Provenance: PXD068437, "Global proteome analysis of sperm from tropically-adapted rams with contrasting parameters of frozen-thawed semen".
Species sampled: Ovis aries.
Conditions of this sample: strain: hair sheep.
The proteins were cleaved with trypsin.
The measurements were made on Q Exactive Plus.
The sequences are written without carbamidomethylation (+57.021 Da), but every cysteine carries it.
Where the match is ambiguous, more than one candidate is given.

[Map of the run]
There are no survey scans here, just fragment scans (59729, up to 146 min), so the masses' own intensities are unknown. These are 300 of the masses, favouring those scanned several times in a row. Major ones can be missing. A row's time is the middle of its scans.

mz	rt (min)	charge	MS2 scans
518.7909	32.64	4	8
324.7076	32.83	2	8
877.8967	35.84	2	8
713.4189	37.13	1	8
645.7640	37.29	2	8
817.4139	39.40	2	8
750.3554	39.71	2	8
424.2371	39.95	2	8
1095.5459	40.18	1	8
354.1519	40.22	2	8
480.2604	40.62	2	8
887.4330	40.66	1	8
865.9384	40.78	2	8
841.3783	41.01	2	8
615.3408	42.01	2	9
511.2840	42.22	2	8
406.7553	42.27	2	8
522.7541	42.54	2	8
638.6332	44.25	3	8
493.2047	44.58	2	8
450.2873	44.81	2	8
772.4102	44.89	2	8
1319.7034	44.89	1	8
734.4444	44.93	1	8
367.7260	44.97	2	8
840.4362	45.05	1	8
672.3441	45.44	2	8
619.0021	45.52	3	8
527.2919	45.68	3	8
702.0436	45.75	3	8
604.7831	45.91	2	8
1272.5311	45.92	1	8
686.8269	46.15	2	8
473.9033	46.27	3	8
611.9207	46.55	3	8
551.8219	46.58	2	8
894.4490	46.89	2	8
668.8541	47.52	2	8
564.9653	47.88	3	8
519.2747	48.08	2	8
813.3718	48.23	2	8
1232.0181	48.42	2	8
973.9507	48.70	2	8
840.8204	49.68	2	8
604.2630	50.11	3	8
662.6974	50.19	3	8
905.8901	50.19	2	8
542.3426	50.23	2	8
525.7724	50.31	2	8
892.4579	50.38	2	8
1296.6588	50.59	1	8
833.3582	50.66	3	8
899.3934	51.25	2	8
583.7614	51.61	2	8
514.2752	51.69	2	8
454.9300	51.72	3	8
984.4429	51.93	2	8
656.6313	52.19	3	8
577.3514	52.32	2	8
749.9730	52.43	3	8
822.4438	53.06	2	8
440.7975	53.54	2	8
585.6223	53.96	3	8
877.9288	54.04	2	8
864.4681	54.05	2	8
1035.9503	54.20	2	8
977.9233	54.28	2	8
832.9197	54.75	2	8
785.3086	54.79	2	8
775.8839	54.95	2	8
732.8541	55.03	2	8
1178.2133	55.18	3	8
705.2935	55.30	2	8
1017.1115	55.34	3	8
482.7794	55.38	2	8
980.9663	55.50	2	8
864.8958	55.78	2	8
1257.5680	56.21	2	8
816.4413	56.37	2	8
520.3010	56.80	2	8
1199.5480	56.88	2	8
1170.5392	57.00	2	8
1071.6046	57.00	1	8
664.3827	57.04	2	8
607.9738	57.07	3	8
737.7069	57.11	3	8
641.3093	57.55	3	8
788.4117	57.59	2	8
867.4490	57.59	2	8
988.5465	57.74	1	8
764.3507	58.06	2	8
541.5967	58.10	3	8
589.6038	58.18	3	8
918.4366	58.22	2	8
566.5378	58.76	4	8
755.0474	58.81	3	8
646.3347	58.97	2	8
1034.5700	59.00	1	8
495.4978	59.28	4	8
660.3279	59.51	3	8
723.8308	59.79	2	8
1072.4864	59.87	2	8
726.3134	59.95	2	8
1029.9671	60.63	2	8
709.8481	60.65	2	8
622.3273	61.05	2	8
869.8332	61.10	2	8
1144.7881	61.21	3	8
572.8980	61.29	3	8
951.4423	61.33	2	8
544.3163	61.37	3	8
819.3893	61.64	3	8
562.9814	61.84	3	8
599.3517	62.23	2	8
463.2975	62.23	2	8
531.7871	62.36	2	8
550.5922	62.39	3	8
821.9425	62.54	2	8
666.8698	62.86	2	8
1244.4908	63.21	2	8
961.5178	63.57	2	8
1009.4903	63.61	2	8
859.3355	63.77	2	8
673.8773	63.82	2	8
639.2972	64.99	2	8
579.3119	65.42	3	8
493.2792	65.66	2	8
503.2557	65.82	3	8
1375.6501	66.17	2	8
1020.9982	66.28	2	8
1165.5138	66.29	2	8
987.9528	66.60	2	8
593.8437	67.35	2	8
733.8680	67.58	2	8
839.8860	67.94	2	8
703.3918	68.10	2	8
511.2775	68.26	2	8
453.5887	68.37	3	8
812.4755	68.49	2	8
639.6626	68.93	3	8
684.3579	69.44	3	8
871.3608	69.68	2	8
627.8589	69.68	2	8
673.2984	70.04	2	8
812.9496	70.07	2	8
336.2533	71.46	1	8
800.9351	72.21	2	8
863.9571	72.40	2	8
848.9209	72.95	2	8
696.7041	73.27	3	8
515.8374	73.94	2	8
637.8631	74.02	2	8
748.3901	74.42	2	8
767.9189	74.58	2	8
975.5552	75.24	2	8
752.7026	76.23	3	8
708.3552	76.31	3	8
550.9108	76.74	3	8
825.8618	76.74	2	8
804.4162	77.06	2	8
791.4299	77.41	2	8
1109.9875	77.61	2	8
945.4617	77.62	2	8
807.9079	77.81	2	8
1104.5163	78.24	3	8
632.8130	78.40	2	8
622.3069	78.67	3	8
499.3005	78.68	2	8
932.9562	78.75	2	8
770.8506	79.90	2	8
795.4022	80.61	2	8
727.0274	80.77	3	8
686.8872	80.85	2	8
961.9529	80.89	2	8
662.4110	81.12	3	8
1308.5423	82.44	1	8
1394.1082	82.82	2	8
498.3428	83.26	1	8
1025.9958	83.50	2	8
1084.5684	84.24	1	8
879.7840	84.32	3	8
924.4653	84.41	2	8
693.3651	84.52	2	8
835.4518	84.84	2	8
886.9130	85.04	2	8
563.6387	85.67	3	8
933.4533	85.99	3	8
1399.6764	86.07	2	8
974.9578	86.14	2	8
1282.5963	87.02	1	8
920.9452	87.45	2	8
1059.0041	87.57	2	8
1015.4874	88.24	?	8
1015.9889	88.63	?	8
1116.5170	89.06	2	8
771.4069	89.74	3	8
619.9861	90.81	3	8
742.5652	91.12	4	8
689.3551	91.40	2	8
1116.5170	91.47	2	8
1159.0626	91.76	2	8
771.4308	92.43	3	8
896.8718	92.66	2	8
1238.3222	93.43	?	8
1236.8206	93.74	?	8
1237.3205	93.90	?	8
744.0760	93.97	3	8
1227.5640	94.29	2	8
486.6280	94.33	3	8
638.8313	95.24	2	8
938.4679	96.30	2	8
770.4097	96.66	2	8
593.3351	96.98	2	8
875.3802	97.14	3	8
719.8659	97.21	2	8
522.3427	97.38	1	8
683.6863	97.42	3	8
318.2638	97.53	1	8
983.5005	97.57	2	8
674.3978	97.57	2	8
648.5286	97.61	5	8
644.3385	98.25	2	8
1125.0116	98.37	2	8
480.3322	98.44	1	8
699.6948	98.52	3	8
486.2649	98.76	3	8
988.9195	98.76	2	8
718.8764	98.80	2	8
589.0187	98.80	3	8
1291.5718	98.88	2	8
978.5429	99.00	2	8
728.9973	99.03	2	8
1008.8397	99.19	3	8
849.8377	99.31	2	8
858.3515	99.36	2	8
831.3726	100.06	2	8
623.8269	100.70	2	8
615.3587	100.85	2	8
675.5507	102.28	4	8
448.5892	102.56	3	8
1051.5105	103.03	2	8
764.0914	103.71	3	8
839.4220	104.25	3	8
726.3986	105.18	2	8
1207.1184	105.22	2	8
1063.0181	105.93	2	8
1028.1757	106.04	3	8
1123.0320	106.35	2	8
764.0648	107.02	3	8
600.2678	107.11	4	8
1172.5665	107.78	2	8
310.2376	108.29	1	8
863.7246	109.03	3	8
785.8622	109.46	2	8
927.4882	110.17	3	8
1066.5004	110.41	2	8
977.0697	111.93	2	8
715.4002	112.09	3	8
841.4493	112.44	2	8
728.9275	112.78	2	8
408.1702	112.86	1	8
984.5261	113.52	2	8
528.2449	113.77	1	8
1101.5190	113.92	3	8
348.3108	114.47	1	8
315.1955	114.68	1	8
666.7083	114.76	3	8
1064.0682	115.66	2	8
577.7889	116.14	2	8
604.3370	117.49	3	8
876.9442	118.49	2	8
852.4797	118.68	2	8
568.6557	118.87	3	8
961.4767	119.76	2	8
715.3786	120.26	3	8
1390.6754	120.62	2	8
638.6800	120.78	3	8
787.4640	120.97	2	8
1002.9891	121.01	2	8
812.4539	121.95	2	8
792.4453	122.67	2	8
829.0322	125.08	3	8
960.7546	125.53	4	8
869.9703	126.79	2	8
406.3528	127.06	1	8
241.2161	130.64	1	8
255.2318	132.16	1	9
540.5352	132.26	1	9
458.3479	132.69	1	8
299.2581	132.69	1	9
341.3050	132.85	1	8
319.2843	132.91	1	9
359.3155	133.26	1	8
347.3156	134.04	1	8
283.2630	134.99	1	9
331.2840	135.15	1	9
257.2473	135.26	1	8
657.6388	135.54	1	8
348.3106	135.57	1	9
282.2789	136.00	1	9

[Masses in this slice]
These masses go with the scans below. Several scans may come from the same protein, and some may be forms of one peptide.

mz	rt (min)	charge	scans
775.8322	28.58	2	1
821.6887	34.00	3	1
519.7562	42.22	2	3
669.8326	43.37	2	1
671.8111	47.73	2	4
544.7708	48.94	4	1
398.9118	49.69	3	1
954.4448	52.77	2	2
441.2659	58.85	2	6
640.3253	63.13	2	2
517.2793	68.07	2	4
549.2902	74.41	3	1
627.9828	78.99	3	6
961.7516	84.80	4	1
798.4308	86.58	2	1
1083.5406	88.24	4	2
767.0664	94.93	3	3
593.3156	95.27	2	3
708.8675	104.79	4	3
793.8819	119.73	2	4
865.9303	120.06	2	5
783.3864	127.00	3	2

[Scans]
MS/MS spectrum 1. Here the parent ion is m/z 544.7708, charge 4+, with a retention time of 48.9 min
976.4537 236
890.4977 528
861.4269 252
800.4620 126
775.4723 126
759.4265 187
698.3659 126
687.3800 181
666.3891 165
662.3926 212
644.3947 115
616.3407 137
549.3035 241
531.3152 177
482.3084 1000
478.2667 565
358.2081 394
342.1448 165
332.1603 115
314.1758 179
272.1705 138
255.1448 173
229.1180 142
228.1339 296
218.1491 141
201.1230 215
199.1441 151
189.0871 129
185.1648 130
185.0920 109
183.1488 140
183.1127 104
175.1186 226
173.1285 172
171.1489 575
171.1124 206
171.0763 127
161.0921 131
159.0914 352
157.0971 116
Annotation: y1 +R 175.1186 | y2 +P 272.1705 | y4 +PL 482.3084 | y6 +PS 666.3891 | b2 +TS 189.0871 | y2-NH3 255.1448 | b2-H2O 171.0763 | a2 161.0921 | imm(W) 159.0914
ID: TSSPLSSFHHWENPSPLPR (prob. 90%)
Source protein: Serine protease 54 (PRSS54, A0AC11E1F6)
Looks chimeric with: VVDLLAPYAK [z=2] - b2 199.1441 | y2 218.1491 | y4 478.2667 | y5 549.3035 | y7 775.4723 | y8 890.4977

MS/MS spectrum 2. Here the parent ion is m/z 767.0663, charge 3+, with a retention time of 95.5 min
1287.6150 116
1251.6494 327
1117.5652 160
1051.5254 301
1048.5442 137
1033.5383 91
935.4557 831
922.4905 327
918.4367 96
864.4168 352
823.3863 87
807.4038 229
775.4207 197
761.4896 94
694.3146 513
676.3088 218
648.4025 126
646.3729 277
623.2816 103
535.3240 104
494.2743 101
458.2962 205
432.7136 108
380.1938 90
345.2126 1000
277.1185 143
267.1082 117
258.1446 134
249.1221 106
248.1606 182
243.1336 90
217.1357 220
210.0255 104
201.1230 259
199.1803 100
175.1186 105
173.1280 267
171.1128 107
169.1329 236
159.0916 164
Annotation: y2 +TK 248.1606 | y3 +P 345.2126 | y4 +L 458.2962 | y6 +ST 646.3729 | y7 +E 775.4207 | y8 +F 922.4905 | y9 +E 1051.5254 | y11 +SL 1251.6494 | b2 +EH 267.1082 | b3 +L 380.1938 | b5 +EN 623.2816 | b6 +A 694.3146 | b7 +L 807.4038 | b8 +G 864.4168 | b8²⁺ 432.7136 | b9 +A 935.4557 | b10 +I 1048.5442 | y9-H2O 1033.5383 | b6-H2O 676.3088 | b9-NH3 918.4367 | b11-H2O 1117.5652 | int(LG) 171.1128 | int(IS-CO) 173.1280 | int(IS) 201.1230 | int(LE) 243.1336 | int(EF-CO) 249.1221 | int(EF) 277.1185
ID: EHLENALGAISLEFESTLPTK (prob. 99%)
Source protein: Dynein axonemal intermediate chain 2 (JEQ12_002403, A0A6P3TLF9)

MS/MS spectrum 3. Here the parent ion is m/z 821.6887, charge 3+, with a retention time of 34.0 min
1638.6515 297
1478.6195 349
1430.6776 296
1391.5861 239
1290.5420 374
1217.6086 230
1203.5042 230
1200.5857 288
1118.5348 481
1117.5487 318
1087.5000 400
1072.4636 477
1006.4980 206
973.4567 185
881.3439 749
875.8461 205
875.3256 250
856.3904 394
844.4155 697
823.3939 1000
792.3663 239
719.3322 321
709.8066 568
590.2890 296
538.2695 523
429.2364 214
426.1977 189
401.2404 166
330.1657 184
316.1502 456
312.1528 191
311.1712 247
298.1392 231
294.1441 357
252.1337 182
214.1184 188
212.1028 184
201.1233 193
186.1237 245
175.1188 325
Annotation: y1 +R 175.1188 | y5 590.2890 | y6 +E 719.3322 | y7 +H 856.3904 | y10 +MSE 1203.5042 | y11 +S 1290.5420 | y14 +CST 1638.6515 | b2 +NP 212.1028 | b3 +V 311.1712 | b4 +D 426.1977 | b10 1072.4636 | b13 +TSM 1391.5861 | b14 +S 1478.6195 | b3-NH3 294.1441 | int(VDT-H2O) 298.1392 | int(PVD) 312.1528 | int(VDT) 316.1502
ID: NPVDTGIQCSTSMSEHEANTER (prob. 99%)
Source protein: Dynein axonemal intermediate chain 2 (JEQ12_002403, A0A6P3TLF9)

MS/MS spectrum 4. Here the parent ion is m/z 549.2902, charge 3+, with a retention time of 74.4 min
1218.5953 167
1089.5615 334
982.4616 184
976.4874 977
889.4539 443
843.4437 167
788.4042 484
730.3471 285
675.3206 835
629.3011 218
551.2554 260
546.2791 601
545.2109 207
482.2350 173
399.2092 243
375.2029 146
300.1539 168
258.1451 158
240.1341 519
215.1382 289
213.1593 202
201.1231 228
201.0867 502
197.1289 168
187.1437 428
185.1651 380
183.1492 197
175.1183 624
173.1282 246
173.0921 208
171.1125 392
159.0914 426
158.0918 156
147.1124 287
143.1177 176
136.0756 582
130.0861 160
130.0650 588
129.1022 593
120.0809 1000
Annotation: y1 +R 175.1183 | y3 +SH 399.2092 | y4 +F 546.2791 | y5 +E 675.3206 | y6 +I 788.4042 | y7 +T 889.4539 | y8 +S 976.4874 | y9 +L 1089.5615 | y10 +E 1218.5953 | b3 +GSL 258.1451 | y1-NH3 158.0918 | b3-H2O 240.1341 | int(VA-CO) 143.1177 | int(VA) 171.1125 | int(AE-CO) 173.0921 | int(SL-CO) 173.1282 | int(LV-CO) 185.1651 | int(TI-CO) 187.1437 | int(TI-H2O) 197.1289 | int(AE) 201.0867 | int(SL) 201.1231 | int(LV) 213.1593 | int(TI) 215.1382 | int(VAE) 300.1539 | imm(F) 120.0809
ID: GSLVAELSTIEFSHR (prob. 99%)
Source protein: Dynein axonemal intermediate chain 2 (JEQ12_002403, A0A6P3TLF9)

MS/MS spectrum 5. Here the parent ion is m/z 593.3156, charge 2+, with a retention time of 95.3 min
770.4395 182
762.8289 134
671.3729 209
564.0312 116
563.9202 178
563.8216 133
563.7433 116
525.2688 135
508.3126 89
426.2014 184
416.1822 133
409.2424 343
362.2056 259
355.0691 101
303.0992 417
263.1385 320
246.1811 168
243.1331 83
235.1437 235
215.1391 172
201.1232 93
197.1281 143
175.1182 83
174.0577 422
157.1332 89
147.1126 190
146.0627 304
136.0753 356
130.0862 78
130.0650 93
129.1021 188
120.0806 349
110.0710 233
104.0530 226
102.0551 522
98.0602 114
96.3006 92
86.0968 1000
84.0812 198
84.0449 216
Annotation: y1 +K 147.1126 | y2 +V 246.1811 | y3 +Y 409.2424 | y4 +V 508.3126 | y5 +Y 671.3729 | y6 +V 770.4395 | b1 +[+42.0106]-M 174.0577 | b2 +E 303.0992 | b3 +I 416.1822 | y1-H2O 129.1021 | y1-NH3 130.0862 | a1 146.0627 | int(EI-CO) 215.1391 | int(VY-CO) 235.1437 | int(EI) 243.1331 | int(VY) 263.1385 | int(VYV) 362.2056 | int(YVY) 426.2014 | int(VYVY) 525.2688 | imm(E-H2O) 84.0449 | imm(K-NH3) 84.0812 | imm(L/I) 86.0968 | imm(E) 102.0551 | imm(M) 104.0530 | imm(Y) 136.0753
ID: [+42.0106]-MEIVYVYVK (prob. 99%)
Source protein: Dynein axonemal intermediate chain 2 (JEQ12_002403, A0A6P3TLF9)

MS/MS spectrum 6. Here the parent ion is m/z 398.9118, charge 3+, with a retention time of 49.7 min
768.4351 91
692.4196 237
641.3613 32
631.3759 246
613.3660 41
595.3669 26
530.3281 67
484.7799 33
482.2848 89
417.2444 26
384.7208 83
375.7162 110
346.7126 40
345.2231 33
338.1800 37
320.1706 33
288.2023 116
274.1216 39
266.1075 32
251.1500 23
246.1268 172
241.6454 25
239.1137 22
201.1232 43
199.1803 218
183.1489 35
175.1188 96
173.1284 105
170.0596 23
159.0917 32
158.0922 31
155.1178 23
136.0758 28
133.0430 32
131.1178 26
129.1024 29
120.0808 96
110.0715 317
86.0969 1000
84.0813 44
Annotation: y1 +R 175.1188 | y2 +L 288.2023 | y3 +E 417.2444 | y4 +L 530.3281 | y5 +T 631.3759 | y6 +H 768.4351 | y6²⁺ 384.7208 | y8²⁺ +SL 484.7799 | y1-NH3 158.0922 | y5-H2O 613.3660 | y6-H2O²⁺ 375.7162 | a2 199.1803 | int(IS-CO) 173.1284 | int(IS) 201.1232 | int(HT) 239.1137 | int(LH) 251.1500 | int(SLH-H2O) 320.1706 | int(SLH) 338.1800 | imm(L/I) 86.0969 | imm(H) 110.0715
ID: LISLHTLELR (prob. 99%)
Source protein: Leucine-rich repeat-containing protein 23 (JEQ12_015014, A0A6P3E3H7)
Looks chimeric with: LLCLPIHGIR [z=3] - y3 345.2231 | y4 482.2848 | y5 595.3669 | y6 692.4196

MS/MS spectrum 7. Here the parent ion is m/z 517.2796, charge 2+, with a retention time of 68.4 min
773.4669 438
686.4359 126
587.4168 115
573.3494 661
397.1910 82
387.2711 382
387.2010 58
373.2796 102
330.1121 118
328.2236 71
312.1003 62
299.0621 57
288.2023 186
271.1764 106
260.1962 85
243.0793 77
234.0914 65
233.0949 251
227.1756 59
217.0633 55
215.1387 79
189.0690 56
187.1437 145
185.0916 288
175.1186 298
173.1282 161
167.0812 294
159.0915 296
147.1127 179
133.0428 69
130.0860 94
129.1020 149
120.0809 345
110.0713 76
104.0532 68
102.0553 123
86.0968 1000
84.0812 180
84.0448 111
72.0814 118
Annotation: y1 +R 175.1186 | y2 +L 288.2023 | y3 +V 387.2711 | y4 +W 573.3494 | y5 +L 686.4359 | y6 +S 773.4669 | y2-NH3 271.1764 | b2-H2O 243.0793 | b3-H2O 330.1121 | a1 102.0553 | a2 233.0949 | int(SLW) 387.2010 | imm(V) 72.0814 | imm(E-H2O) 84.0448 | imm(L/I) 86.0968 | imm(M) 104.0532 | imm(W) 159.0915
ID: EMSLWVLR (prob. 99%)
Source protein: Serine protease 54 (PRSS54, A0AC11E1F6)

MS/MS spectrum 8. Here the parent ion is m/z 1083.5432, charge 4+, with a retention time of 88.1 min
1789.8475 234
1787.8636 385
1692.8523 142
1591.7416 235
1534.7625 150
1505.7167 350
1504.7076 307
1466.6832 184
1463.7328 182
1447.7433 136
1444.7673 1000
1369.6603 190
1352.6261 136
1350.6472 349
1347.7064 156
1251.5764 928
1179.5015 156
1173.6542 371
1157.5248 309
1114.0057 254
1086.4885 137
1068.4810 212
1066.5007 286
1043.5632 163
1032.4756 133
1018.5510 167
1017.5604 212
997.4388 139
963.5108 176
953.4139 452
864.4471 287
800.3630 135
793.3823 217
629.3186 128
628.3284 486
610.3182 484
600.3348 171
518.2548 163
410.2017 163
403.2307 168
Annotation: y7 864.4471 | y8 +V 963.5108 | y10 +PL 1173.6542 | y12 +SS 1347.7064 | y13 +P 1444.7673 | b11 1179.5015
ID: APEGMSNESYIWDLENPNRPEITLKPSSPLVTLEYNPK via the M+2 peak (prob. 60%)
Source protein: Dynein axonemal intermediate chain 2 (JEQ12_002403, A0A6P3TLF9), if the peptide is right

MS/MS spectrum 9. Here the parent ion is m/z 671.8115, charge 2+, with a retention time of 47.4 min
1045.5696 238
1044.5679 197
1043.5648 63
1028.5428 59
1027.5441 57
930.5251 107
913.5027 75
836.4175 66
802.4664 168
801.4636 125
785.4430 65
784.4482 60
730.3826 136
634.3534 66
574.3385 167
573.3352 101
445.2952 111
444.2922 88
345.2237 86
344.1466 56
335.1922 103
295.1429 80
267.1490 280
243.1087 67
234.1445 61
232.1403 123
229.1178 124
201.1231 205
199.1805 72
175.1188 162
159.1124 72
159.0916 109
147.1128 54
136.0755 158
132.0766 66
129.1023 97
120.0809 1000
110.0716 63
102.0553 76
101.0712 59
Annotation: y1 +K 147.1128 | y2 +S 234.1445 | y3 +T 335.1922 | y5 +WI 634.3534 | y7 +SD 836.4175 | b2 +VE 229.1178 | b3 +D 344.1466 | y1-H2O 129.1023 | a2 201.1231 | imm(E) 102.0553 | imm(Y) 136.0755 | imm(W) 159.0916
ID: VEDYSDWITSK (prob. 99%)
Source protein: Serine protease 54 (PRSS54, A0AC11E1F6)

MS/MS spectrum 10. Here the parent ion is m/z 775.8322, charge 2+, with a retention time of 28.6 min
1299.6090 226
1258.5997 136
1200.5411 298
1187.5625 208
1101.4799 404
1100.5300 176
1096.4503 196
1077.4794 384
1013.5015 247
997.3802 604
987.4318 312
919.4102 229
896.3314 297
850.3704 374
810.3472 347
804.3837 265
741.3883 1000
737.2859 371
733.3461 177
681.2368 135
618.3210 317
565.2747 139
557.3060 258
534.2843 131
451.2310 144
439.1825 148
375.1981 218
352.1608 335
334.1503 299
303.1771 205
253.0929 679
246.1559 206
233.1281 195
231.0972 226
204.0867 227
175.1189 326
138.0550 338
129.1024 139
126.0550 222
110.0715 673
Annotation: y1 +R 175.1189 | y2 +Q 303.1771 | y5 +SVE 618.3210 | y6 +D 733.3461 | y7 +A 804.3837 | y8 +D 919.4102 | y10 +GT 1077.4794
ID: EAGSEGTDADSVEQR (prob. 99%)
Source protein: Uncharacterized protein (TEX54, A0AC11EAB0)

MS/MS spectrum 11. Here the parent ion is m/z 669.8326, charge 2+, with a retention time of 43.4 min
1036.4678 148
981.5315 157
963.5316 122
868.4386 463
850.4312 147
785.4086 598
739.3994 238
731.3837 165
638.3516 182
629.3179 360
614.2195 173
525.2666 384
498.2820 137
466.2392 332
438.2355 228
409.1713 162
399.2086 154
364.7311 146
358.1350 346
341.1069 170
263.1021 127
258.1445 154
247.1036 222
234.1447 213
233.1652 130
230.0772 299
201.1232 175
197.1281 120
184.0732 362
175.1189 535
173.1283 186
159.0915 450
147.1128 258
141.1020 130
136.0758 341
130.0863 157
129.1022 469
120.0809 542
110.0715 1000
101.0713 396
Annotation: y1 +K 147.1128 | y2 +S 234.1447 | y4 +GF 438.2355 | y5 +S 525.2666 | y6 +L 638.3516 | y7 +T 739.3994 | y8 +E 868.4386 | y9 +I 981.5315 | b2 +DN 230.0772 | b3 +Q 358.1350 | y1-H2O 129.1022 | y1-NH3 130.0863 | y8-H2O 850.4312 | b3-NH3 341.1069 | int(LSG) 258.1445 | imm(Q) 101.0713 | imm(F) 120.0809
ID: DNQIETLSGFSK (prob. 99%)
Source protein: Leucine-rich repeat-containing protein 23 (JEQ12_015014, A0A6P3E3H7)

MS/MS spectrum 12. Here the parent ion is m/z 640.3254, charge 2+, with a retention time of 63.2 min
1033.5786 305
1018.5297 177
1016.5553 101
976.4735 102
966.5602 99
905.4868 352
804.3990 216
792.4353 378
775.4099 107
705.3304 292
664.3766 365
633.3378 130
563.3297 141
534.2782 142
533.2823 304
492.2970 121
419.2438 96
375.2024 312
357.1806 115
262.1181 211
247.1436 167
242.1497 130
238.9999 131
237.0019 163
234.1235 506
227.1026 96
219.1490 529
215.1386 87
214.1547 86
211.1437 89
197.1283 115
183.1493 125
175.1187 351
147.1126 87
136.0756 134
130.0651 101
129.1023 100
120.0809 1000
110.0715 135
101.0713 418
Annotation: y1 +R 175.1187 | y4 +WTA 533.2823 | y6 +GD 705.3304 | y7 +V 804.3990 | y9 +LT 1018.5297 | b2 +NF 262.1181 | b3 +L 375.2024 | a2 234.1235 | imm(F) 120.0809
ID: NFLTVGDWTAR (prob. 99%)
Source protein: Dynein axonemal intermediate chain 2 (JEQ12_002403, A0A6P3TLF9)
Looks chimeric with: FVQLQTAFGLR [z=2] - b2 247.1436 | y5 563.3297 | y6 664.3766 | y7 792.4353 | y9 1033.5786

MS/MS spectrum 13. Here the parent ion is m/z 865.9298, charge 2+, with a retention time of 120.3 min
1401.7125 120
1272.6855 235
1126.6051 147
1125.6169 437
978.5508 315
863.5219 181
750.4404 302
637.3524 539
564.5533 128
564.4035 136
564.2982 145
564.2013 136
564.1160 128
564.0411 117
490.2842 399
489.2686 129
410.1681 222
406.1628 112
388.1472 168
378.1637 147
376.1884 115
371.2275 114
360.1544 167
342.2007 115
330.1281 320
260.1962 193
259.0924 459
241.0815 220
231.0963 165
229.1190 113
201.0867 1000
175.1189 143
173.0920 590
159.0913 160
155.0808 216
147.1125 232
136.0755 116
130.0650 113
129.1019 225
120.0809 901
Annotation: y1 +K 147.1125 | y2 +L 260.1962 | y4 +TE 490.2842 | y5 +F 637.3524 | y6 +I 750.4404 | y7 +I 863.5219 | y8 +D 978.5508 | y9 +F 1125.6169 | y10 +F 1272.6855 | b2 +AE 201.0867 | b3 +E 330.1281 | y1-H2O 129.1019 | y3-H2O 371.2275 | a2 173.0920 | int(DI) 229.1190 | int(TE) 231.0963 | int(EE-H2O) 241.0815 | int(EE) 259.0924 | int(DII) 342.2007 | int(FTE-H2O) 360.1544 | int(FDI) 376.1884 | int(FTE) 378.1637 | int(EEF-H2O) 388.1472 | int(EEF) 406.1628 | int(FFD) 410.1681 | int(FDII) 489.2686 | imm(F) 120.0809
ID: AEEEFFDIIFTELK (prob. 99%)
Source protein: Dynein axonemal intermediate chain 2 (JEQ12_002403, A0A6P3TLF9)

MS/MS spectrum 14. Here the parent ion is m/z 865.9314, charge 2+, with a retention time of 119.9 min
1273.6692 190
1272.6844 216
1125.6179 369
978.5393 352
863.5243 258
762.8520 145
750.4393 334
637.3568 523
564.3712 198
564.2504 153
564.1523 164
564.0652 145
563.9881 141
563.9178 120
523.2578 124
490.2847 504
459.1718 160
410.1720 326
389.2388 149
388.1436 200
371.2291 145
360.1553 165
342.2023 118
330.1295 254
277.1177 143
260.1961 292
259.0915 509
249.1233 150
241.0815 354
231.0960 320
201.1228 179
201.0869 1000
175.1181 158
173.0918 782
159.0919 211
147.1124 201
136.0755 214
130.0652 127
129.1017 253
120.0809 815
Same precursor as scan 13 and at about the same time. Recurring here: scan 13's y1, y2, y4, y5, y6, y7, y9 and y10.
Annotation: y1 +K 147.1124 | y2 +L 260.1961 | y3 +E 389.2388 | y4 +T 490.2847 | y5 +F 637.3568 | y6 +I 750.4393 | y7 +I 863.5243 | y9 +FD 1125.6179 | y10 +F 1272.6844 | b2 +AE 201.0869 | b3 +E 330.1295 | b4 +E 459.1718 | y1-H2O 129.1017 | y3-H2O 371.2291 | a2 173.0918 | int(TE) 231.0960 | int(EE-H2O) 241.0815 | int(FT) 249.1233 | int(EE) 259.0915 | int(EF) 277.1177 | int(DII) 342.2023 | int(FFD) 410.1720 | int(FFDI) 523.2578 | imm(F) 120.0809
ID: AEEEFFDIIFTELK (prob. 99%)
Source protein: Dynein axonemal intermediate chain 2 (JEQ12_002403, A0A6P3TLF9)

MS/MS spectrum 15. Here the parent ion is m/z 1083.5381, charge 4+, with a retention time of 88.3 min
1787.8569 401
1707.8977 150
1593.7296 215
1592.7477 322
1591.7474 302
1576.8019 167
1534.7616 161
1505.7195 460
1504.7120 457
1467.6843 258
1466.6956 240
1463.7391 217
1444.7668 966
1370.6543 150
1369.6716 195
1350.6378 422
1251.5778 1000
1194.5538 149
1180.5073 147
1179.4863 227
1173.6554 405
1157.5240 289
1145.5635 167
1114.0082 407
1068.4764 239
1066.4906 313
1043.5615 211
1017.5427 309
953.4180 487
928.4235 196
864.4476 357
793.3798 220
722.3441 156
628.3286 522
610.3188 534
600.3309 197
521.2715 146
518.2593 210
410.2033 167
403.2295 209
Annotation: y4 521.2715 | y7 +TLE 864.4476 | y10 +PLV 1173.6554 | y13 +PSS 1444.7668 | b11 1179.4863
ID: APEGMSNESYIWDLEN[+0.9840]PNRPEITLKPSSPLVTLEYNPK via the M+1 peak (prob. 25%); or APEGMSNESYIWDLENPN[+0.9840]RPEITLKPSSPLVTLEYNPK via the M+1 peak (prob. 25%); or APEGMSN[+0.9840]ESYIWDLENPNRPEITLKPSSPLVTLEYNPK via the M+1 peak (prob. 5%)
Source protein: Dynein axonemal intermediate chain 2 (JEQ12_002403, A0A6P3TLF9), if the peptide is right

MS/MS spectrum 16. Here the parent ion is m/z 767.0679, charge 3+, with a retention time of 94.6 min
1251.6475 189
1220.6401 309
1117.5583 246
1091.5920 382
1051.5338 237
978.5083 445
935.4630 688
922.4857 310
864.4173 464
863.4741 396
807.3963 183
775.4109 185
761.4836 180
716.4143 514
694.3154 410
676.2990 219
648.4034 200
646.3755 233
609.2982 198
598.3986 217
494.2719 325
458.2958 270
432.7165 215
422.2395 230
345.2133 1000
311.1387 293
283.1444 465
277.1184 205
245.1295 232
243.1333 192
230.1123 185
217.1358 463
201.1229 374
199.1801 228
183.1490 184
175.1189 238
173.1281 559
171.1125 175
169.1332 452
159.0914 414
The same precursor as scan 2. Shared peaks include scan 2's b9, y3, y4, y6, y7, y8, y9 and y11.
Annotation: y3 +PTK 345.2133 | y4 +L 458.2958 | y6 +ST 646.3755 | y7 +E 775.4109 | y8 +F 922.4857 | y9 +E 1051.5338 | y11 +SL 1251.6475 | b6 694.3154 | b7 +L 807.3963 | b8 +G 864.4173 | b8²⁺ 432.7165 | b9 +A 935.4630 | b6-H2O 676.2990 | b11-H2O 1117.5583
ID: EHLENALGAISLEFESTLPTK (prob. 98%)
Source protein: Dynein axonemal intermediate chain 2 (JEQ12_002403, A0A6P3TLF9)

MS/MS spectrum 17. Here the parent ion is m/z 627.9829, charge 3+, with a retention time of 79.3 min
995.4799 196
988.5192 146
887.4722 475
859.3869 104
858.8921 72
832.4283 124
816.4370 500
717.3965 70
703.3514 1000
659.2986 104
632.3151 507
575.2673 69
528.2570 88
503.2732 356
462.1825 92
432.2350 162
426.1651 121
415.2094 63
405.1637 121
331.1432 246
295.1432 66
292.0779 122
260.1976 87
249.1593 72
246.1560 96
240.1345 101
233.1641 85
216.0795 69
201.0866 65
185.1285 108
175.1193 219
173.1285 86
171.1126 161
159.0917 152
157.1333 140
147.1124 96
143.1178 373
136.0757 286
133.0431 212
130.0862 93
Annotation: none made
ID: no reliable match

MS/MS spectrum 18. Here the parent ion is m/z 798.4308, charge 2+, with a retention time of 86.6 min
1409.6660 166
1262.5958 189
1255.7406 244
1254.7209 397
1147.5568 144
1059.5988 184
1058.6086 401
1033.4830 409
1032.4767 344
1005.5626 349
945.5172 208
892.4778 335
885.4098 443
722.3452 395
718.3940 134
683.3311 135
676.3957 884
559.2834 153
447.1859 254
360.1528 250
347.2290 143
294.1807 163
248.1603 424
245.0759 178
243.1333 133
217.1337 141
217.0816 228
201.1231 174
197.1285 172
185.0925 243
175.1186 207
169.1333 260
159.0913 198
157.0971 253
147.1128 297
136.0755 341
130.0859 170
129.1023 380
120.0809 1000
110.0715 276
Annotation: y1 +K 147.1128 | y2 +T 248.1603 | y3 +V 347.2290 | y6 +EEL 718.3940 | y8 +NL 945.5172 | y9 +L 1058.6086 | y11 +PV 1254.7209 | y12²⁺ +P 676.3957 | b2 +DE 245.0759 | y1-H2O 129.1023 | y1-NH3 130.0859 | a2 217.0816 | int(PPV) 294.1807
ID: DEPPVLNLEELVTK (prob. 99%)
Source protein: Dynein axonemal intermediate chain 2 (JEQ12_002403, A0A6P3TLF9)

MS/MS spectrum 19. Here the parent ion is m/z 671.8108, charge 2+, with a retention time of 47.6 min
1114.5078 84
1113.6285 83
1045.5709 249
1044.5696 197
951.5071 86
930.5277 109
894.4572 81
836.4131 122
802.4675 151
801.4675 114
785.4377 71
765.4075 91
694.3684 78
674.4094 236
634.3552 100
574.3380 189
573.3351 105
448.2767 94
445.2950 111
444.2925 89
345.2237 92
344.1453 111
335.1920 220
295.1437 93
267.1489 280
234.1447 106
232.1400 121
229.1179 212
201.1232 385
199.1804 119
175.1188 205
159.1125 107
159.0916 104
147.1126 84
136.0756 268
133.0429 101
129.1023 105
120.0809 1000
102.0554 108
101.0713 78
Same precursor as scan 9 and at about the same time. Shared peaks include that scan's b2, b3, y1, y2, y3, y5 and y7.
Annotation: y1 +K 147.1126 | y2 +S 234.1447 | y3 +T 335.1920 | y4 +I 448.2767 | y5 +W 634.3552 | y7 +SD 836.4131 | y9 +DY 1114.5078 | b2 +VE 229.1179 | b3 +D 344.1453 | y1-H2O 129.1023 | a2 201.1232 | imm(E) 102.0554 | imm(Y) 136.0756 | imm(W) 159.0916
ID: VEDYSDWITSK (prob. 99%)
Source protein: Serine protease 54 (PRSS54, A0AC11E1F6)

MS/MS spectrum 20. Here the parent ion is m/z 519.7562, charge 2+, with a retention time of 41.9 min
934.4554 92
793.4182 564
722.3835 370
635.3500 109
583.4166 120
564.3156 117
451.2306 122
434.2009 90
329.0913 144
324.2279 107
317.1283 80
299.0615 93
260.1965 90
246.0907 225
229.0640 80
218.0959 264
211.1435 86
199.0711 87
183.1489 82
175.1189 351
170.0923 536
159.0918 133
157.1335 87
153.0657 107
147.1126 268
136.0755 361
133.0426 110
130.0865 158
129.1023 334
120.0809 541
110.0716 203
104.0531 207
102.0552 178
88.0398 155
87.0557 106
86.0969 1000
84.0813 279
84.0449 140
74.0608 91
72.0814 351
Annotation: y1 +R 175.1189 | y3 +FE 451.2306 | y4 +I 564.3156 | y5 +A 635.3500 | y6 +S 722.3835 | y7 +A 793.4182 | b2 +NM 246.0907 | b3 +A 317.1283 | y3-NH3 434.2009 | b2-NH3 229.0640 | a1 87.0557 | a2 218.0959 | imm(E-H2O) 84.0449 | imm(L/I) 86.0969 | imm(E) 102.0552 | imm(M) 104.0531 | imm(F) 120.0809
ID: NMASAIFER (prob. 99%)
Source protein: Dynein axonemal intermediate chain 2 (JEQ12_002403, A0A6P3TLF9)

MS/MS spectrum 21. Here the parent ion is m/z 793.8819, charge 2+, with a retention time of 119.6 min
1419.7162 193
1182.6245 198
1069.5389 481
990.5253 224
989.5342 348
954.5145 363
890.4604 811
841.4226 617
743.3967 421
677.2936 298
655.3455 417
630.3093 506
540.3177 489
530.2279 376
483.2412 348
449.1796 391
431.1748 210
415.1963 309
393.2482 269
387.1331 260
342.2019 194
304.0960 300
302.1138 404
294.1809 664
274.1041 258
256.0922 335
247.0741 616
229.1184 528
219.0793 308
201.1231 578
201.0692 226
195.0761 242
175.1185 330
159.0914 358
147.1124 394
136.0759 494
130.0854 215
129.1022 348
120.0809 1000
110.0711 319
Annotation: y1 +K 147.1124 | y2 +F 294.1809 | y3 +V 393.2482 | y4 +F 540.3177 | y5 +D 655.3455 | y6 +W 841.4226 | y7 +I 954.5145 | y8 +D 1069.5389 | y9 +L 1182.6245 | b2 +MD 247.0741 | b3 +G 304.0960 | y1-H2O 129.1022 | y1-NH3 130.0854 | b4-H2O 387.1331 | a2 219.0793 | int(LD-CO) 201.1231 | int(LD) 229.1184 | int(DGT-H2O) 256.0922 | int(DGT) 274.1041 | int(WD) 302.1138 | int(LDI) 342.2019 | int(DIW) 415.1963 | int(WDF) 449.1796 | int(DIWD) 530.2279 | imm(F) 120.0809 | imm(W) 159.0914
ID: MDGTLDIWDFVFK (prob. 99%)
Source protein: Dynein axonemal intermediate chain 2 (JEQ12_002403, A0A6P3TLF9)

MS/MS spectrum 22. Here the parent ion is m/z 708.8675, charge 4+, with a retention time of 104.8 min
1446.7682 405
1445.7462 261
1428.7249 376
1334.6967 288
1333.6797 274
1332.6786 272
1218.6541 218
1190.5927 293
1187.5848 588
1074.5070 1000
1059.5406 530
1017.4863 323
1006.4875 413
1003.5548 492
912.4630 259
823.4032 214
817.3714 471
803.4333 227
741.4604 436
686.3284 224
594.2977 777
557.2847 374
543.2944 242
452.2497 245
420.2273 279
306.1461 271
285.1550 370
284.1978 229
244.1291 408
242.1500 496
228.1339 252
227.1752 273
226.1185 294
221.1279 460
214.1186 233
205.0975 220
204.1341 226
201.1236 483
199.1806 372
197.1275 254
Annotation: y3 +CIK 420.2273 | y4 +H 557.2847 | y5 +E 686.3284 | y6 +M 817.3714 | y8 +SI 1017.4863 | y9 +G 1074.5070 | y10 +L 1187.5848 | y10²⁺ 594.2977 | y12 +LQ 1428.7249 | b8 1006.4875 | int(AVL) 284.1978 | int(NAV) 285.1550
ID: KVEKDENYINAVLQLGSIMEHCIK via the M+1 peak (prob. 90%)
Source protein: Dynein axonemal intermediate chain 2 (JEQ12_002403, A0A6P3TLF9)

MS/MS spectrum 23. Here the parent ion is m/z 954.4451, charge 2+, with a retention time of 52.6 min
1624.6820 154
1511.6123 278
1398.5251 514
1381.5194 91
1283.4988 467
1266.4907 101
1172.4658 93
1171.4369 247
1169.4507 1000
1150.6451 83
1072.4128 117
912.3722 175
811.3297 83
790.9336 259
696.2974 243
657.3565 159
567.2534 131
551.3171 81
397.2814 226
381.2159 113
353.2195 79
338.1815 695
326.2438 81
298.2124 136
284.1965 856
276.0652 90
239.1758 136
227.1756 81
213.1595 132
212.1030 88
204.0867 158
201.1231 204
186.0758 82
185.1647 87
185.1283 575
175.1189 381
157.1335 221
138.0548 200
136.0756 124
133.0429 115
Annotation: y1 +R 175.1189 | y2 +Y 338.1815 | y4 +ND 567.2534 | y5 +E 696.2974 | y6 +D 811.3297 | y7 +T 912.3722 | y8 +C 1072.4128 | y9 +P 1169.4507 | y10 +N 1283.4988 | y11 +D 1398.5251 | y12 +L 1511.6123 | y13 +L 1624.6820 | b2 +AL 185.1283 | b3 +V 284.1965 | b4 +L 397.2814 | y10-NH3 1266.4907 | y11-NH3 1381.5194 | a2 157.1335 | int(LV-CO) 185.1647 | int(NP) 212.1030 | int(LV) 213.1595 | int(LL) 227.1756 | int(LVL) 326.2438 | imm(C(cam)) 133.0429 | imm(Y) 136.0756
ID: ALVLLDNPCTDENDYR (prob. 99%)
Source protein: Leucine-rich repeat-containing protein 23 (JEQ12_015014, A0A6P3E3H7)

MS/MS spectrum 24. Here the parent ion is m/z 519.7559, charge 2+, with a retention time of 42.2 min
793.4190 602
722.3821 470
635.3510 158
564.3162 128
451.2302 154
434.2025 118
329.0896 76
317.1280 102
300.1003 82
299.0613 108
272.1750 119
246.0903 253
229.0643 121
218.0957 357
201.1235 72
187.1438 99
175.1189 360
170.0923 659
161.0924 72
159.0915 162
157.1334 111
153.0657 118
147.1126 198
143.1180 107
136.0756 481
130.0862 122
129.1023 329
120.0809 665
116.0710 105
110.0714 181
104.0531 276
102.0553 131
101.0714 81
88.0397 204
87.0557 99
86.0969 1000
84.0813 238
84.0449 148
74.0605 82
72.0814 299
The same precursor as scan 20 and at about the same time. The peaks in common include that scan's b2, b3, y1, y3, y4, y5, y6 and y7.
Annotation: y1 +R 175.1189 | y3 +FE 451.2302 | y4 +I 564.3162 | y5 +A 635.3510 | y6 +S 722.3821 | y7 +A 793.4190 | b2 +NM 246.0903 | b3 +A 317.1280 | y3-NH3 434.2025 | b2-NH3 229.0643 | b3-NH3 300.1003 | a1 87.0557 | a2 218.0957 | imm(E-H2O) 84.0449 | imm(L/I) 86.0969 | imm(E) 102.0553 | imm(M) 104.0531 | imm(F) 120.0809
ID: NMASAIFER (prob. 99%)
Source protein: Dynein axonemal intermediate chain 2 (JEQ12_002403, A0A6P3TLF9)

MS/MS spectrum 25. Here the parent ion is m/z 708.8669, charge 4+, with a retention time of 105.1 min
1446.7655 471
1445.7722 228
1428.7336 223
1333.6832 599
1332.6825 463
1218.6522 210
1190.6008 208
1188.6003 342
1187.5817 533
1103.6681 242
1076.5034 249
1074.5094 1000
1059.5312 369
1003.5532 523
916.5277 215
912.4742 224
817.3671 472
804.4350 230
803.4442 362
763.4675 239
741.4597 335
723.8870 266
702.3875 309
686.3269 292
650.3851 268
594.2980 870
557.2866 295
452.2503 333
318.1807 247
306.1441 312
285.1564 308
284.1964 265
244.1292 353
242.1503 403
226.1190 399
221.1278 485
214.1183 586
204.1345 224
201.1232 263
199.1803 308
Annotation: y4 557.2866 | y5 +E 686.3269 | y6 +M 817.3671 | y9 +GSI 1074.5094 | y10 +L 1187.5817 | y10²⁺ 594.2980 | y12 +LQ 1428.7336 | int(AVL) 284.1964 | int(NAV) 285.1564
ID: KVEKDENYINAVLQLGSIMEHCIK via the M+1 peak (prob. 90%)
Source protein: Dynein axonemal intermediate chain 2 (JEQ12_002403, A0A6P3TLF9)

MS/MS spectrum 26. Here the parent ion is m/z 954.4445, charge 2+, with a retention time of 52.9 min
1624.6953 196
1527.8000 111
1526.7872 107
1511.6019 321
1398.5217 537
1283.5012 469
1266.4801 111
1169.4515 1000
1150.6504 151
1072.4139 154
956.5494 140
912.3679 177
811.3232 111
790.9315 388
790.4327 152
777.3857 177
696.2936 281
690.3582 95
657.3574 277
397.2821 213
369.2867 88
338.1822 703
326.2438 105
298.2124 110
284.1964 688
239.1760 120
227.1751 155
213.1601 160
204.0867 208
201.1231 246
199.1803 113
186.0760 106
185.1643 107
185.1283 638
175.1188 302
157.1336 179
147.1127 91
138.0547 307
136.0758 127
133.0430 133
Same precursor as scan 23 and at about the same time. The peaks in common include scan 23's y5, y6, y7, y9, y10, y11, y12 and y13.
Annotation: y1 +R 175.1188 | y2 +Y 338.1822 | y5 +END 696.2936 | y6 +D 811.3232 | y7 +T 912.3679 | y9 +PC 1169.4515 | y10 +N 1283.5012 | y11 +D 1398.5217 | y12 +L 1511.6019 | y13 +L 1624.6953 | b2 +AL 185.1283 | b3 +V 284.1964 | b4 +L 397.2821 | a2 157.1336 | a4 369.2867 | int(LV-CO) 185.1643 | int(LL-CO) 199.1803 | int(LV) 213.1601 | int(LL) 227.1751 | int(LVL) 326.2438 | imm(C(cam)) 133.0430 | imm(Y) 136.0758
ID: ALVLLDNPCTDENDYR (prob. 99%)
Source protein: Leucine-rich repeat-containing protein 23 (JEQ12_015014, A0A6P3E3H7)

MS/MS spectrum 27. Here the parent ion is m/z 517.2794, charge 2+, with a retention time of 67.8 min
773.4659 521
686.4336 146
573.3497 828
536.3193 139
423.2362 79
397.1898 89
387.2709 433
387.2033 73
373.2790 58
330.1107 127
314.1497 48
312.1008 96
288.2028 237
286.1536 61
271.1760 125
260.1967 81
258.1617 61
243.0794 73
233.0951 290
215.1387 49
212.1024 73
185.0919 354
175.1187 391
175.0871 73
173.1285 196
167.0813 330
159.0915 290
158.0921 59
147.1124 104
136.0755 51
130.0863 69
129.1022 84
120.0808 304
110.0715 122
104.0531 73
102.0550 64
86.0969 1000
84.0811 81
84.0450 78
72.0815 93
The same precursor as scan 7. Shared peaks include scan 7's y1, y2, y3, y4, y5 and y6.
Annotation: y1 +R 175.1187 | y2 +L 288.2028 | y3 +V 387.2709 | y4 +W 573.3497 | y5 +L 686.4336 | y6 +S 773.4659 | y1-NH3 158.0921 | y2-NH3 271.1760 | b2-H2O 243.0794 | b3-H2O 330.1107 | a1 102.0550 | a2 233.0951 | int(WV-CO) 258.1617 | int(WV) 286.1536 | int(SLW) 387.2033 | imm(V) 72.0815 | imm(E-H2O) 84.0450 | imm(L/I) 86.0969 | imm(M) 104.0531 | imm(W) 159.0915
ID: EMSLWVLR (prob. 99%)
Source protein: Serine protease 54 (PRSS54, A0AC11E1F6)

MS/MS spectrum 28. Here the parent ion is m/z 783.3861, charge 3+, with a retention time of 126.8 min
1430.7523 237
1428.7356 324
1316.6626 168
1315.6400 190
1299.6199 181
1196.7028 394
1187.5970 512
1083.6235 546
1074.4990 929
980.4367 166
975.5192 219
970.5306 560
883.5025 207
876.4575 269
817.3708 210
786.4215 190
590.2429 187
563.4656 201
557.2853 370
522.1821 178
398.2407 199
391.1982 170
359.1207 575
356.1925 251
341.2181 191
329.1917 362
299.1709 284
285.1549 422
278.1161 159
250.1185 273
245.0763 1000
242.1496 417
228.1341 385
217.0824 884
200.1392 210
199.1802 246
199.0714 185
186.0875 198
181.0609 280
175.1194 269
Annotation: y4 557.2853 | y6 +ME 817.3708 | y9 +GSI 1074.4990 | y10 +L 1187.5970 | y11 +Q 1315.6400 | y12 +L 1428.7356 | b2 +DE 245.0763 | b3 +N 359.1207 | b4 +Y 522.1821 | a2 217.0824 | int(NAV) 285.1549 | int(INA) 299.1709 | int(VLQ) 341.2181 | int(NYI) 391.1982 | int(INAV) 398.2407
ID: DENYINAVLQLGSIMEHCIK via the M+1 peak (prob. 90%)
Source protein: Dynein axonemal intermediate chain 2 (JEQ12_002403, A0A6P3TLF9)

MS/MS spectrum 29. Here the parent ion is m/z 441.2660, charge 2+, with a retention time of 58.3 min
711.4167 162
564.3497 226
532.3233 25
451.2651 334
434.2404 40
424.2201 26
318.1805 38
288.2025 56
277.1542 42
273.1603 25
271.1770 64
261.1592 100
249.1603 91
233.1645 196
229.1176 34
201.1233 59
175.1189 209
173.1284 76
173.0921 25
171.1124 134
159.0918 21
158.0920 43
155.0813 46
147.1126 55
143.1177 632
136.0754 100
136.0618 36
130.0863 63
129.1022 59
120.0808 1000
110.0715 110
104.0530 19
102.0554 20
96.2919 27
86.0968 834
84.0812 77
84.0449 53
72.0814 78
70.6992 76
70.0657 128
Annotation: y1 +R 175.1189 | y2 +I 288.2025 | y3 +Y 451.2651 | y4 +L 564.3497 | y5 +F 711.4167 | b2 +GL 171.1124 | b3 +F 318.1805 | y1-NH3 158.0920 | y2-NH3 271.1770 | y3-NH3 434.2404 | a2 143.1177 | int(LF-CO) 233.1645 | int(LY-CO) 249.1603 | int(LF) 261.1592 | int(LY) 277.1542 | int(FLY) 424.2201 | imm(L/I) 86.0968 | imm(F) 120.0808 | imm(Y) 136.0754
ID: GLFLYIR (prob. 98%)
Source protein: Serine protease 54 (PRSS54, A0AC11E1F6)

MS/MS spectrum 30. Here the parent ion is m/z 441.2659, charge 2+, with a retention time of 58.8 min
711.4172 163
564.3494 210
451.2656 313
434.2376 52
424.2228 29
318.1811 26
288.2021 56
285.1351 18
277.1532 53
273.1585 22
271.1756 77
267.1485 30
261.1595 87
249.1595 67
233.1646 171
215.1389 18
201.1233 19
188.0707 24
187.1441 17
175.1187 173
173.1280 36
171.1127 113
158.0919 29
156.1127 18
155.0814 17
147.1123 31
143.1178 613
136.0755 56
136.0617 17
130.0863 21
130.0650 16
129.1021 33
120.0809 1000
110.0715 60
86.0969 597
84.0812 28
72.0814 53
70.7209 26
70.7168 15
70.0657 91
Same precursor as scan 29 and at about the same time. Shared peaks include scan 29's b2, b3, y1, y2, y3, y4 and y5.
Annotation: y1 +R 175.1187 | y2 +I 288.2021 | y3 +Y 451.2656 | y4 +L 564.3494 | y5 +F 711.4172 | b2 +GL 171.1127 | b3 +F 318.1811 | y1-NH3 158.0919 | y2-NH3 271.1756 | y3-NH3 434.2376 | a2 143.1178 | int(LF-CO) 233.1646 | int(LY-CO) 249.1595 | int(LF) 261.1595 | int(LY) 277.1532 | int(FLY) 424.2228 | imm(L/I) 86.0969 | imm(F) 120.0809 | imm(Y) 136.0755
ID: GLFLYIR (prob. 98%)
Source protein: Serine protease 54 (PRSS54, A0AC11E1F6)

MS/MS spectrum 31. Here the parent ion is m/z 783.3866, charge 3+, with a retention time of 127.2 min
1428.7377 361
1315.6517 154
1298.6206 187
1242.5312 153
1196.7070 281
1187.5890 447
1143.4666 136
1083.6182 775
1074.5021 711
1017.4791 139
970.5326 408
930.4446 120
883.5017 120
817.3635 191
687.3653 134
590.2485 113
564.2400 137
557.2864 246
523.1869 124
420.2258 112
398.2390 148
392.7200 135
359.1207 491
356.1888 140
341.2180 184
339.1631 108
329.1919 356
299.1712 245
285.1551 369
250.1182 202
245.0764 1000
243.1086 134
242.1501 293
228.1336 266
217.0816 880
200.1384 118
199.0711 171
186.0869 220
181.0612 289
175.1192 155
Annotation: y3 +CIK 420.2258 | y4 +H 557.2864 | y6 +ME 817.3635 | y7 +I 930.4446 | y8 +S 1017.4791 | y9 +G 1074.5021 | y10 +L 1187.5890 | y11 +Q 1315.6517 | y12 +L 1428.7377 | b2 +DE 245.0764 | b3 +N 359.1207 | y11-NH3 1298.6206 | a2 217.0816 | int(NA) 186.0869 | int(IN-CO) 200.1384 | int(IN) 228.1336 | int(LQ) 242.1501 | int(NAV) 285.1551 | int(INA) 299.1712 | int(VLQ) 341.2180 | int(INAV) 398.2390
ID: DENYINAVLQLGSIMEHCIK via the M+1 peak (prob. 99%)
Source protein: Dynein axonemal intermediate chain 2 (JEQ12_002403, A0A6P3TLF9)

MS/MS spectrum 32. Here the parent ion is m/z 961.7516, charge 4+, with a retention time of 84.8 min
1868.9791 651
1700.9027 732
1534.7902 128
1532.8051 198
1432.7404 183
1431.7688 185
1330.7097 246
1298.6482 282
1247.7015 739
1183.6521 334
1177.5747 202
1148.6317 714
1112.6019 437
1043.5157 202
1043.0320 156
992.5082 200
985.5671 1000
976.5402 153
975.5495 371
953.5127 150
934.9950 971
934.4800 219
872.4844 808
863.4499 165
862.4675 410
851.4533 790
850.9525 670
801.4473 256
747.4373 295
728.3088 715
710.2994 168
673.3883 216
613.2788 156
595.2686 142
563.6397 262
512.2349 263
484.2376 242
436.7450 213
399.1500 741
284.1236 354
Annotation: none made
ID: no confident match
Seems to contain ions of: KGSITSVQAIYVPADDLTDPAPATTFAHLDATTVLSR [z=4] - b7 673.3883 | y7 747.4373 | b8 801.4473 | y8 862.4675 | b9 872.4844 | y9 975.5495 | b10 985.5671 | y10 1112.6019 | b11 1148.6317 | b12 1247.7015 | y12 1330.7097 | y14 1532.8051 | y16 1700.9027 | y18 1868.9791

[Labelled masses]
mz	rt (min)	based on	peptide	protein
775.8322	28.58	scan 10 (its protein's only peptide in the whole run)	EAGSEGTDADSVEQR	TEX54 (rests on one peptide)
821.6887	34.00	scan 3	NPVDTGIQCSTSMSEHEANTER	Dynein axonemal intermediate chain 2 (A0A6P3TLF9)
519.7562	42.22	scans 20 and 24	NMASAIFER	Dynein axonemal intermediate chain 2 (A0A6P3TLF9)
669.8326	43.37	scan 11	DNQIETLSGFSK	Leucine-rich repeat-containing protein 23 (A0A6P3E3H7)
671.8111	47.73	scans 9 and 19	VEDYSDWITSK	PRSS54
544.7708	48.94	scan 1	TSSPLSSFHHWENPSPLPR	PRSS54
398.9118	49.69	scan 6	LISLHTLELR	Leucine-rich repeat-containing protein 23 (A0A6P3E3H7)
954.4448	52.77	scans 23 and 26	ALVLLDNPCTDENDYR	Leucine-rich repeat-containing protein 23 (A0A6P3E3H7)
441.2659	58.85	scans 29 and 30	GLFLYIR	PRSS54
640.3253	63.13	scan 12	NFLTVGDWTAR	Dynein axonemal intermediate chain 2 (A0A6P3TLF9)
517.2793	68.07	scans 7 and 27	EMSLWVLR	PRSS54
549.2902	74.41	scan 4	GSLVAELSTIEFSHR	Dynein axonemal intermediate chain 2 (A0A6P3TLF9)
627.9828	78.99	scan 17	unknown	-
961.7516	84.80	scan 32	unknown	-
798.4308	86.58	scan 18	DEPPVLNLEELVTK	Dynein axonemal intermediate chain 2 (A0A6P3TLF9)
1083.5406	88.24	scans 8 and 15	APEGMSNESYIWDLENPNRPEITLKPSSPLVTLEYNPK via the M+2 peak (uncertain)	Dynein axonemal intermediate chain 2 (A0A6P3TLF9), if the peptide is right
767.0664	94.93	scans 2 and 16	EHLENALGAISLEFESTLPTK	Dynein axonemal intermediate chain 2 (A0A6P3TLF9)
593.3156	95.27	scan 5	[+42.0106]-MEIVYVYVK	Dynein axonemal intermediate chain 2 (A0A6P3TLF9)
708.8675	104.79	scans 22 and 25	KVEKDENYINAVLQLGSIMEHCIK via the M+1 peak	Dynein axonemal intermediate chain 2 (A0A6P3TLF9)
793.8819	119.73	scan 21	MDGTLDIWDFVFK	Dynein axonemal intermediate chain 2 (A0A6P3TLF9)
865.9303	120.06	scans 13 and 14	AEEEFFDIIFTELK	Dynein axonemal intermediate chain 2 (A0A6P3TLF9)
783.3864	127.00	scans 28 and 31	DENYINAVLQLGSIMEHCIK via the M+1 peak	Dynein axonemal intermediate chain 2 (A0A6P3TLF9)

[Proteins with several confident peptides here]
- Scans 1, 7, 9, 19, 27, 29 and 30: 4 peptides of Serine protease 54 (PRSS54, A0AC11E1F6). These scans cover residues 220-227, 239-256 and 260-278 of its 403 residues.
- Scans 2, 3, 4, 5, 12, 13, 14, 16, 18, 20, 21, 22, 24, 25, 28 and 31: 11 peptides of Dynein axonemal intermediate chain 2 (JEQ12_002403, A0A6P3TLF9). These scans cover residues 1-9, 45-66, 99-122, 249-263, 312-332, 379-389, 428-440, 494-502 and 534-561 of its 616 residues. Scans 8 and 15 may belong here too.
- Scans 6, 11, 23 and 26: 3 peptides of Leucine-rich repeat-containing protein 23 (JEQ12_015014, A0A6P3E3H7). These scans cover residues 177-186, 230-241 and 273-288 of its 342 residues.